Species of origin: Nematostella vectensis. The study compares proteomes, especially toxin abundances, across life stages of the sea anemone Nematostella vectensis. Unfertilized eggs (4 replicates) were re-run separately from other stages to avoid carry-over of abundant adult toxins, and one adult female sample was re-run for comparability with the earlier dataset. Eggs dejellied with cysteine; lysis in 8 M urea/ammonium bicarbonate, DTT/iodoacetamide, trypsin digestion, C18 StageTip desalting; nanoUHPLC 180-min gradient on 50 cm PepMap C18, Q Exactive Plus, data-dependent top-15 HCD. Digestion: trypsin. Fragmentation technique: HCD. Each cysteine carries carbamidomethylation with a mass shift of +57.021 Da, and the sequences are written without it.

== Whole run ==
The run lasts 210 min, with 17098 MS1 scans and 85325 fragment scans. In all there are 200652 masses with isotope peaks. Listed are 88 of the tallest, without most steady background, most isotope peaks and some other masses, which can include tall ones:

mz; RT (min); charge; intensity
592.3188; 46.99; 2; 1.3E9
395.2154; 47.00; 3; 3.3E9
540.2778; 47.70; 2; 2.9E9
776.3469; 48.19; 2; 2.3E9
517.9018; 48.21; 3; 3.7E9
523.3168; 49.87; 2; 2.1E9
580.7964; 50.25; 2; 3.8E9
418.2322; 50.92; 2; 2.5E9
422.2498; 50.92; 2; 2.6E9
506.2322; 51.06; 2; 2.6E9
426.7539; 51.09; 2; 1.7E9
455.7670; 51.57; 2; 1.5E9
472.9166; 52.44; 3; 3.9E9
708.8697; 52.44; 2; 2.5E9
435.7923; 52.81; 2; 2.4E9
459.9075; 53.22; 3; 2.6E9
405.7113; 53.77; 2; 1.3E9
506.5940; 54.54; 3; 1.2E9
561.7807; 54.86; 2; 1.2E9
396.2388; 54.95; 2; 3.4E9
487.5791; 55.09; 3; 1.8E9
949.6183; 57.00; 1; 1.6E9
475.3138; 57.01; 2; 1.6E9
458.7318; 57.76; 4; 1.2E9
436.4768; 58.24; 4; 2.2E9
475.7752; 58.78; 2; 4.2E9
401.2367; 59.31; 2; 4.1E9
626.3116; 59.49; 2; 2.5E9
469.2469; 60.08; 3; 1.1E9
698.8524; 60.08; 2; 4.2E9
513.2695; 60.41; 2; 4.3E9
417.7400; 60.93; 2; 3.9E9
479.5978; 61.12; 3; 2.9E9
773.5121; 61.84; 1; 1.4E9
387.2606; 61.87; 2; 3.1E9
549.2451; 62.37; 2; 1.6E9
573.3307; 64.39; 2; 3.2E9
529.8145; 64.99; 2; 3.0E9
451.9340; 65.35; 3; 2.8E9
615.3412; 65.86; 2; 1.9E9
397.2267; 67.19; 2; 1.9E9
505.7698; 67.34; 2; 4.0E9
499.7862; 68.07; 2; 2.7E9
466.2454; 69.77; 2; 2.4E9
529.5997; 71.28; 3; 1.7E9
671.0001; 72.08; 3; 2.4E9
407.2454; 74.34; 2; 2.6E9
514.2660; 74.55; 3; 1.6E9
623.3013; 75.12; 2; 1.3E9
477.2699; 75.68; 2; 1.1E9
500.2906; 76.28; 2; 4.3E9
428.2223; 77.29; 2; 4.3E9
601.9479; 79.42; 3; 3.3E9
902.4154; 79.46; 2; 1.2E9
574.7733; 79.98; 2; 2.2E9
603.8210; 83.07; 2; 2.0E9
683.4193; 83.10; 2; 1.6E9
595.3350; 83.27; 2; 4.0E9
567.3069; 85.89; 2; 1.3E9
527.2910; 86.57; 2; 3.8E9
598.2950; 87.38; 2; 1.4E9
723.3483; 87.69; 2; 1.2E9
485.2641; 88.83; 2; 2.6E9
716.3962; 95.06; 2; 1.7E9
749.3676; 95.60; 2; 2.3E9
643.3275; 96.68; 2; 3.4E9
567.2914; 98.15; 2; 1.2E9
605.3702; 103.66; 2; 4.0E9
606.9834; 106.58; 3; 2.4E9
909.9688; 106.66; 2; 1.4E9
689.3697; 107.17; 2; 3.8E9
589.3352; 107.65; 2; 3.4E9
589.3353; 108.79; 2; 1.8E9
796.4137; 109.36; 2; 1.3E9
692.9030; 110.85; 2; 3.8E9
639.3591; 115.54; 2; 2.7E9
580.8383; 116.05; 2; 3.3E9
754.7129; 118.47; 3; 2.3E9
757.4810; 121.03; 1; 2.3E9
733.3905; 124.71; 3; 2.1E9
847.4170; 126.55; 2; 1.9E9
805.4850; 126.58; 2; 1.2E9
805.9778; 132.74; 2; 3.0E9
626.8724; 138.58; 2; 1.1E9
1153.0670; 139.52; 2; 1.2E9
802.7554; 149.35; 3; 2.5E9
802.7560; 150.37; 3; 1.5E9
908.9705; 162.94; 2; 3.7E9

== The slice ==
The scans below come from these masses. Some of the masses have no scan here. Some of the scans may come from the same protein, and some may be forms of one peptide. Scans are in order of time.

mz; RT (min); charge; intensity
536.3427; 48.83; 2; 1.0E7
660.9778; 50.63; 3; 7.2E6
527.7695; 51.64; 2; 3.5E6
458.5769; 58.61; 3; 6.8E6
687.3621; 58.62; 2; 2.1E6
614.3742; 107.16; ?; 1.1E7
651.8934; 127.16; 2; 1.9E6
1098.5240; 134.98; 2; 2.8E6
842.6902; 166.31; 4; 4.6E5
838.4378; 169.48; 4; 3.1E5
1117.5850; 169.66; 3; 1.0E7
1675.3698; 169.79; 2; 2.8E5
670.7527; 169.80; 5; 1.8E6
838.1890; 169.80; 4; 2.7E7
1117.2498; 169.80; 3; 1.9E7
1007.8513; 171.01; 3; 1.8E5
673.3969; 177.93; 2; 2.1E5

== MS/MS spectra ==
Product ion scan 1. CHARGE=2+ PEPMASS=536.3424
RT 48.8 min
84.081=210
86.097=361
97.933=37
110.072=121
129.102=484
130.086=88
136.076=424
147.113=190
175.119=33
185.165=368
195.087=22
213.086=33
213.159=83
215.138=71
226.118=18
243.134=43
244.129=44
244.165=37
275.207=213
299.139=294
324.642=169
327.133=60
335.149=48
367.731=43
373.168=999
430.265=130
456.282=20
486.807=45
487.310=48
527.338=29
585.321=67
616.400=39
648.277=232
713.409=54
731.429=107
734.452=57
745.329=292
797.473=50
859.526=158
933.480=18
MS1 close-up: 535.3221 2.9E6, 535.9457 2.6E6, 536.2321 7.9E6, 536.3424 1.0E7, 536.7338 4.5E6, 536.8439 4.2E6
Peptide call: VIKDILDKK
Certainty: firm
Alternative assignments: none close
From: Histidine kinase/HSP90-like ATPase domain-containing protein (NEMVEDRAFT_v1g178640, A7RJ66)
Peak labels: 147.11 = y1 +K, 275.21 = y2 +K, 616.40 = y5 +ILD, 731.43 = y6 +D, 859.53 = y7 +K, 430.27 = y7++, 486.81 = y8++ +I, 213.16 = b2 +VI, 456.28 = b4 +KD, 797.47 = b7 +ILD, 129.10 = y1-H2O, 130.09 = y1-NH3, 713.41 = y6-H2O, 185.17 = a2, 527.34 = parent-H2O++, 84.08 = immonium K-NH3, 86.10 = immonium L/I, 487.31 = y8++ isotope

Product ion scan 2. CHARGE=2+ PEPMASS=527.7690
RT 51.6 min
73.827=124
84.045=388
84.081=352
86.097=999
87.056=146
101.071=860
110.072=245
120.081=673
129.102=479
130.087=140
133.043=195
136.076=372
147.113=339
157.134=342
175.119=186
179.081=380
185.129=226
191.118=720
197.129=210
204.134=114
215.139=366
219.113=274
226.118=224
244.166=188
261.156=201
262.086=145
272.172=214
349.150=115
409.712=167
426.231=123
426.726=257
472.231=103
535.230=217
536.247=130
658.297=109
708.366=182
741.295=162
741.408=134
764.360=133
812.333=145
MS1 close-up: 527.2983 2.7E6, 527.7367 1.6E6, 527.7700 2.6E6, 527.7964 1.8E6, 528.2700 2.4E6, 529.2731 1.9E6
Peptide call: AFQGYQVNK
Certainty: firm
Alternative assignments: none close
From: ornithine carbamoyltransferase (NEMVEDRAFT_v1g182282, A7RV06)
Peak labels: 147.11 = y1 +K, 261.16 = y2 +N, 708.37 = y6, 219.11 = b2 +AF, 129.10 = y1-H2O, 130.09 = y1-NH3, 191.12 = a2, 349.15 = QGY internal, 84.05 = immonium Q-NH3, 84.08 = immonium K-NH3, 87.06 = immonium N, 101.07 = immonium Q, 120.08 = immonium F, 136.08 = immonium Y

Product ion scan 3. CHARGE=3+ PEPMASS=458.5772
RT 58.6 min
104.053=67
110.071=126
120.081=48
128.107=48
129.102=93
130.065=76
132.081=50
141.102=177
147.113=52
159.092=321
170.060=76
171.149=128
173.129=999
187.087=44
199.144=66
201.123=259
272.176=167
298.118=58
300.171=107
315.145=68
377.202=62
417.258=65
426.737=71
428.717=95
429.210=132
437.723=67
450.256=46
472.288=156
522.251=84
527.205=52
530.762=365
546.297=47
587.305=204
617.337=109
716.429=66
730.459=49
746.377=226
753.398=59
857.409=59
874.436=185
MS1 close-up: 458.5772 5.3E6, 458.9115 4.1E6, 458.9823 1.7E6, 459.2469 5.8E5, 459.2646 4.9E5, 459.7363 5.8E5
Peptide call: SLIWQEAENRK
Certainty: firm
Alternative assignments: none close
From: ornithine carbamoyltransferase (NEMVEDRAFT_v1g182282, A7RV06)
Peak labels: 147.11 = y1 +K, 417.26 = y3 +NR, 546.30 = y4 +E, 617.34 = y5 +A, 746.38 = y6 +E, 874.44 = y7 +Q, 437.72 = y7++, 530.76 = y8++ +W, 587.31 = y9++ +I, 201.12 = b2 +SL, 129.10 = y1-H2O, 300.17 = y5-H2O++, 857.41 = y7-NH3, 428.72 = y7-H2O++, 429.21 = y7-NH3++, 522.25 = y8-NH3++, 173.13 = a2, 315.15 = WQ internal, 159.09 = immonium W

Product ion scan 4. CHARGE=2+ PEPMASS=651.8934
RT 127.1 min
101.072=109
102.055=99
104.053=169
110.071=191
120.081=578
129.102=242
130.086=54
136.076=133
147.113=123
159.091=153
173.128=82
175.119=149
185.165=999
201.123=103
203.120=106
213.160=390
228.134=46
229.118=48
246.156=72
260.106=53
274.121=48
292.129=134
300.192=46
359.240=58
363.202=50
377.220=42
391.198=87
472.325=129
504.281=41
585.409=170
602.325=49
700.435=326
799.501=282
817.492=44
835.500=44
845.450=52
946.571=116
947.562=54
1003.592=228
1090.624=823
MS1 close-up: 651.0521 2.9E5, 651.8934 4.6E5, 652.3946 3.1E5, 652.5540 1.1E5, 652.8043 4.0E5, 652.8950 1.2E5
Peptide call: VLSGFVDIILAR
Certainty: firm
Alternative assignments: none close
From: ornithine carbamoyltransferase (NEMVEDRAFT_v1g182282, A7RV06)
Peak labels: 175.12 = y1 +R, 246.16 = y2 +A, 359.24 = y3 +L, 472.33 = y4 +I, 585.41 = y5 +I, 700.44 = y6 +D, 799.50 = y7 +V, 946.57 = y8 +F, 1003.59 = y9 +G, 1090.62 = y10 +S, 213.16 = b2 +VL, 300.19 = b3 +S, 504.28 = b5 +GF, 185.17 = a2, 173.13 = LS-CO internal, 201.12 = LS internal, 229.12 = DI internal, 274.12 = SGF-H2O internal, 292.13 = SGF internal, 391.20 = SGFV internal, 120.08 = immonium F

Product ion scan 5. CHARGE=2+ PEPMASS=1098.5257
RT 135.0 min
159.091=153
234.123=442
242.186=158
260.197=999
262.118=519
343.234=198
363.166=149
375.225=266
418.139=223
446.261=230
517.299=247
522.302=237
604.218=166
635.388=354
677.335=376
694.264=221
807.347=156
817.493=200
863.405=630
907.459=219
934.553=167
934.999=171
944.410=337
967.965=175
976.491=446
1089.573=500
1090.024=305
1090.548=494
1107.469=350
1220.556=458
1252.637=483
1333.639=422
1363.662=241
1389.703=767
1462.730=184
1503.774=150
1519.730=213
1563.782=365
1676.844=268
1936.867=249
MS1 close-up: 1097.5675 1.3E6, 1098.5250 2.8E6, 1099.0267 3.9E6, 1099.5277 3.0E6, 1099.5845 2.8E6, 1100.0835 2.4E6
Peptide call: NFTSDEIHYLLWCAADLK
Certainty: firm
Alternative assignments: none close
From: ornithine carbamoyltransferase (NEMVEDRAFT_v1g182282, A7RV06)
Peak labels: 260.20 = y2 +LK, 375.23 = y3 +D, 446.26 = y4 +A, 517.30 = y5 +A, 677.34 = y6 +C, 863.41 = y7 +W, 976.49 = y8 +L, 1089.57 = y9 +L, 1252.64 = y10 +Y, 1389.70 = y11 +H, 967.97 = y16++, 262.12 = b2 +NF, 363.17 = b3 +T, 694.26 = b6 +SDE, 807.35 = b7 +I, 944.41 = b8 +H, 1107.47 = b9 +Y, 1220.56 = b10 +L, 1333.64 = b11 +L, 1519.73 = b12 +W, 1936.87 = b16, 242.19 = y2-H2O, 234.12 = a2, 418.14 = CAAD internal, 159.09 = immonium W

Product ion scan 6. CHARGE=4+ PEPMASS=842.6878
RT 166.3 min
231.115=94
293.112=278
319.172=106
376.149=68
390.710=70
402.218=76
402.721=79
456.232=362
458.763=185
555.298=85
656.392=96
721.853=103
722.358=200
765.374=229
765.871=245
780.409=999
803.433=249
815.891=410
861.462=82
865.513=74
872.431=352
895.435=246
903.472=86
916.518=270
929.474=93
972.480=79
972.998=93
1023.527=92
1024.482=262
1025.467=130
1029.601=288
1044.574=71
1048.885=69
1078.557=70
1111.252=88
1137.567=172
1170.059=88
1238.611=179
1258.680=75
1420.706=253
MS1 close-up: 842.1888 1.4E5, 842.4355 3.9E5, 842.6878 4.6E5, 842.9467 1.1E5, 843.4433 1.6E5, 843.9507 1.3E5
Peptide call: SLKDLVM(ox)LLYETSLLTSGFTLEDPQVHSGR with an M+2 precursor
Certainty: firm
Alternative assignments: none close
From: Histidine kinase/HSP90-like ATPase domain-containing protein (NEMVEDRAFT_v1g178640, A7RJ66)
Peak labels: 319.17 = y3 +SGR, 456.23 = y4 +H, 555.30 = y5 +V, 780.41 = y7 +PQ, 390.71 = y7++, 895.44 = y8 +D, 1024.48 = y9 +E, 1137.57 = y10 +L, 1238.61 = y11 +T, 721.85 = y13++ +GF, 765.37 = y14++ +S, 815.89 = y15++ +T, 872.43 = y16++ +L, 972.48 = y18++ +SL, 656.39 = b6, 803.43 = b7 +M(ox), 402.22 = b7++, 916.52 = b8 +L, 458.76 = b8++, 1029.60 = b9 +L, 293.11 = YE internal, 402.72 = b7++ isotope, 722.36 = y13++ isotope, 765.87 = y14++ isotope

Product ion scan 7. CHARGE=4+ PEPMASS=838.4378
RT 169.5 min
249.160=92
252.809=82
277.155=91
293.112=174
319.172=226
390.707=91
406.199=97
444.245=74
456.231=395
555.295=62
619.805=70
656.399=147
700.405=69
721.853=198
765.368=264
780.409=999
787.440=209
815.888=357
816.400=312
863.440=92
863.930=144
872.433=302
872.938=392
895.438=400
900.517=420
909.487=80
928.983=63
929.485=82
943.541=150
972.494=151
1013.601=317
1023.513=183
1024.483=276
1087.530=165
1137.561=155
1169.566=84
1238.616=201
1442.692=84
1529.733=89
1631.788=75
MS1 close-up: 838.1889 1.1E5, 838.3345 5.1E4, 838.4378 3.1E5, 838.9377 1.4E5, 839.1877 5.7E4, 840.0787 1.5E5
Peptide call: SLKDLVMLLYETSLLTSGFTLEDPQVHSGR with an M+1 precursor
Certainty: firm
Alternative assignments: none close
From: Histidine kinase/HSP90-like ATPase domain-containing protein (NEMVEDRAFT_v1g178640, A7RJ66)
Peak labels: 319.17 = y3 +SGR, 456.23 = y4 +H, 555.30 = y5 +V, 780.41 = y7 +PQ, 390.71 = y7++, 895.44 = y8 +D, 1024.48 = y9 +E, 1137.56 = y10 +L, 1238.62 = y11 +T, 619.81 = y11++, 1442.69 = y13 +GF, 721.85 = y13++, 1529.73 = y14 +S, 765.37 = y14++, 815.89 = y15++ +T, 872.43 = y16++ +L, 928.98 = y17++ +L, 972.49 = y18++ +S, 1087.53 = y20++ +ET, 444.25 = b4, 656.40 = b6 +LV, 787.44 = b7 +M, 900.52 = b8 +L, 1013.60 = b9 +L, 863.44 = y16-H2O++, 863.93 = y16-NH3++, 249.16 = LY-CO internal, 277.16 = LY internal, 293.11 = YE internal, 406.20 = LYE internal, 872.94 = y16++ isotope, 929.49 = y17++ isotope

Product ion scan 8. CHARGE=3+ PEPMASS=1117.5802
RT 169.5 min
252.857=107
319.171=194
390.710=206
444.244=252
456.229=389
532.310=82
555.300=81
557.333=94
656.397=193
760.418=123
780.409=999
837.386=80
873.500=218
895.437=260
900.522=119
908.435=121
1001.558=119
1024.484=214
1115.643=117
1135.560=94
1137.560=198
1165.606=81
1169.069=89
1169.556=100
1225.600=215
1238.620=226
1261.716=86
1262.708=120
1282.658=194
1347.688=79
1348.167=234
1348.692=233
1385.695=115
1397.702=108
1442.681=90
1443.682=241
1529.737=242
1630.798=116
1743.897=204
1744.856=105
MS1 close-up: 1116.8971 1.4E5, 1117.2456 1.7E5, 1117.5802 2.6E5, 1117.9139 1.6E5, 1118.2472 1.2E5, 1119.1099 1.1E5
Peptide call: SLKDLVMLLYETSLLTSGFTLEDPQVHSGR with an M+1 precursor
Certainty: firm
Alternative assignments: none close
From: Histidine kinase/HSP90-like ATPase domain-containing protein (NEMVEDRAFT_v1g178640, A7RJ66)
Peak labels: 319.17 = y3 +SGR, 456.23 = y4 +H, 555.30 = y5 +V, 780.41 = y7 +PQ, 390.71 = y7++, 895.44 = y8 +D, 1024.48 = y9 +E, 1137.56 = y10 +L, 1238.62 = y11 +T, 1385.70 = y12 +F, 1442.68 = y13 +G, 1529.74 = y14 +S, 1630.80 = y15 +T, 1743.90 = y16 +L, 1169.07 = y21++, 1225.60 = y22++ +L, 1347.69 = y24++ +ML, 444.24 = b4, 557.33 = b5 +L, 656.40 = b6 +V, 900.52 = b8 +ML, 1443.68 = y13 isotope

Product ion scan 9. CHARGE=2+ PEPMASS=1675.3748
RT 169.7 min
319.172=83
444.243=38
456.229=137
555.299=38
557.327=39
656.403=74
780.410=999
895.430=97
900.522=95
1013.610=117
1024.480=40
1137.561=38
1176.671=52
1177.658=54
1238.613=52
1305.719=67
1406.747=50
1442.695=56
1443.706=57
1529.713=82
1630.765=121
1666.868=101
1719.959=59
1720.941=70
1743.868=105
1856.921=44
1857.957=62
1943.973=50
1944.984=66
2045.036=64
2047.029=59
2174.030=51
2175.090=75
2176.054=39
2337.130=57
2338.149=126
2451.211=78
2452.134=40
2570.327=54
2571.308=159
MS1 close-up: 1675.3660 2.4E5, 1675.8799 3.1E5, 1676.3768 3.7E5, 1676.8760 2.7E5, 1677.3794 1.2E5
Peptide call: SLKDLVMLLYETSLLTSGFTLEDPQVHSGR
Certainty: firm
Alternative assignments: none close
From: Histidine kinase/HSP90-like ATPase domain-containing protein (NEMVEDRAFT_v1g178640, A7RJ66)
Peak labels: 319.17 = y3 +SGR, 456.23 = y4 +H, 555.30 = y5 +V, 780.41 = y7 +PQ, 895.43 = y8 +D, 1024.48 = y9 +E, 1137.56 = y10 +L, 1238.61 = y11 +T, 1442.70 = y13 +GF, 1529.71 = y14 +S, 1630.77 = y15 +T, 1743.87 = y16 +L, 1856.92 = y17 +L, 1943.97 = y18 +S, 2045.04 = y19 +T, 2337.13 = y21 +YE, 444.24 = b4, 557.33 = b5 +L, 656.40 = b6 +V, 900.52 = b8 +ML, 1013.61 = b9 +L, 1176.67 = b10 +Y, 1305.72 = b11 +E, 1406.75 = b12 +T, 1719.96 = b15 +SLL, 2570.33 = b23, 1666.87 = parent-NH3++, 1443.71 = y13 isotope, 1944.98 = y18 isotope, 2338.15 = y21 isotope

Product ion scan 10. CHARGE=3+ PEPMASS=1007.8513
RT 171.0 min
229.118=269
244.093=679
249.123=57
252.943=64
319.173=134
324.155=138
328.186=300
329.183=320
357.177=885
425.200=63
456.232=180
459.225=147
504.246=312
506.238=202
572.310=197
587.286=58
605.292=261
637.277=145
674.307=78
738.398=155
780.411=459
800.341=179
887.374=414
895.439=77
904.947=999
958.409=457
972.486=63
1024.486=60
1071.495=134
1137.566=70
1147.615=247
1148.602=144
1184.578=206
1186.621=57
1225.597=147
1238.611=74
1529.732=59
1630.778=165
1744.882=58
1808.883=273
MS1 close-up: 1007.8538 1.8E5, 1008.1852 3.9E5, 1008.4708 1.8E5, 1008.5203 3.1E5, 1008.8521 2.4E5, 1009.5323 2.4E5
Against scan 9, this peptide measures about 328.20 Da lighter. Recurring here: scan 9's y4, y7, y8, y9, y10, y11, y14 and y15. Moved by the same mass: scan 9's b5 to 229.12 (b2 here), b8 to 572.31 (b5 here).
Peptide call: DLVMLLYETSLLTSGFTLEDPQVHSGR
Certainty: firm
Alternative assignments: none close
From: Histidine kinase/HSP90-like ATPase domain-containing protein (NEMVEDRAFT_v1g178640, A7RJ66)
Peak labels: 319.17 = y3 +SGR, 456.23 = y4 +H, 780.41 = y7 +PQV, 895.44 = y8 +D, 1024.49 = y9 +E, 1137.57 = y10 +L, 1238.61 = y11 +T, 1529.73 = y14 +SGF, 1630.78 = y15 +T, 972.49 = y18++ +SLL, 1225.60 = y22++, 229.12 = b2 +DL, 328.19 = b3 +V, 459.23 = b4 +M, 572.31 = b5 +L

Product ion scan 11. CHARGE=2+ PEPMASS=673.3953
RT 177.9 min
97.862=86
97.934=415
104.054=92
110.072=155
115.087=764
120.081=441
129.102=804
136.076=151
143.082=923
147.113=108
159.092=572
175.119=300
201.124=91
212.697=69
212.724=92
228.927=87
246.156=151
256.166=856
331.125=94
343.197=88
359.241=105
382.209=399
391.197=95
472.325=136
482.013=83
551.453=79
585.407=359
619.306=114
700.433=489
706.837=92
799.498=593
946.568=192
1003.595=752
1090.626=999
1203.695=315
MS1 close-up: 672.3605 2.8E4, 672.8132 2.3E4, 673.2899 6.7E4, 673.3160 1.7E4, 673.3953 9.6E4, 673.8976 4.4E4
Against scan 4, this peptide measures about 43.00 Da heavier. The peaks in common include that scan's y3, y4, y5, y6, y7, y8, y9 and y10. Shifted by that mass: that scan's b2 to 256.17, b3 to 343.20.
Peptide call: (carb)-VLSGFVDIILAR
Certainty: good
Alternative assignments: none close
From: ornithine carbamoyltransferase (NEMVEDRAFT_v1g182282, A7RV06)
Peak labels: 175.12 = y1 +R, 246.16 = y2 +A, 359.24 = y3 +L, 472.33 = y4 +I, 585.41 = y5 +I, 700.43 = y6 +D, 799.50 = y7 +V, 946.57 = y8 +F, 1003.60 = y9 +G, 1090.63 = y10 +S, 1203.70 = y11 +L, 143.08 = b1 +(carb)-V, 256.17 = b2 +L, 343.20 = b3 +S, 382.21 = b4-H2O, 115.09 = a1, 201.12 = LS internal, 391.20 = SGFV internal, 120.08 = immonium F

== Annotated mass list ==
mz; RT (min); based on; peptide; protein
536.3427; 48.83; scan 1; VIKDILDKK; Histidine kinase/HSP90-like ATPase domain-containing protein (A7RJ66)
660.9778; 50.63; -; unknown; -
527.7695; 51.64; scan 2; AFQGYQVNK; ornithine carbamoyltransferase (A7RV06)
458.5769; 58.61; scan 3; SLIWQEAENRK; ornithine carbamoyltransferase (A7RV06)
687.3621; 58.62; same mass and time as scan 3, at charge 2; SLIWQEAENRK; ornithine carbamoyltransferase (A7RV06)
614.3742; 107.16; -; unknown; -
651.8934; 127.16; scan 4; VLSGFVDIILAR; ornithine carbamoyltransferase (A7RV06)
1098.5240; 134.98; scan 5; NFTSDEIHYLLWCAADLK; ornithine carbamoyltransferase (A7RV06)
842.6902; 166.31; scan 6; SLKDLVM(ox)LLYETSLLTSGFTLEDPQVHSGR with an M+2 precursor; Histidine kinase/HSP90-like ATPase domain-containing protein (A7RJ66)
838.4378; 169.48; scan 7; SLKDLVMLLYETSLLTSGFTLEDPQVHSGR with an M+1 precursor; Histidine kinase/HSP90-like ATPase domain-containing protein (A7RJ66)
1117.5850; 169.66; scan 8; SLKDLVMLLYETSLLTSGFTLEDPQVHSGR with an M+1 precursor; Histidine kinase/HSP90-like ATPase domain-containing protein (A7RJ66)
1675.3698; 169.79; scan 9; SLKDLVMLLYETSLLTSGFTLEDPQVHSGR; Histidine kinase/HSP90-like ATPase domain-containing protein (A7RJ66)
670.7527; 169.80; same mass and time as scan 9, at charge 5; SLKDLVMLLYETSLLTSGFTLEDPQVHSGR; Histidine kinase/HSP90-like ATPase domain-containing protein (A7RJ66)
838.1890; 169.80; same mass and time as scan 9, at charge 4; SLKDLVMLLYETSLLTSGFTLEDPQVHSGR; Histidine kinase/HSP90-like ATPase domain-containing protein (A7RJ66)
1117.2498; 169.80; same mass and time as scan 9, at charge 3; SLKDLVMLLYETSLLTSGFTLEDPQVHSGR; Histidine kinase/HSP90-like ATPase domain-containing protein (A7RJ66)
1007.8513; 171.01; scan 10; DLVMLLYETSLLTSGFTLEDPQVHSGR; Histidine kinase/HSP90-like ATPase domain-containing protein (A7RJ66)
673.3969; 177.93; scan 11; (carb)-VLSGFVDIILAR; ornithine carbamoyltransferase (A7RV06)

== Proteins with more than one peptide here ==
- Scans 1, 6, 7, 8, 9 and 10: 3 peptides of Histidine kinase/HSP90-like ATPase domain-containing protein (NEMVEDRAFT_v1g178640, A7RJ66). These scans cover residues 568-576 and 652-681 of its 727 residues.
- Scans 2, 3, 4, 5 and 11: 4 peptides of ornithine carbamoyltransferase (NEMVEDRAFT_v1g182282, A7RV06). These scans cover residues 57-74, 145-156, 295-303 and 336-346 of its 369 residues.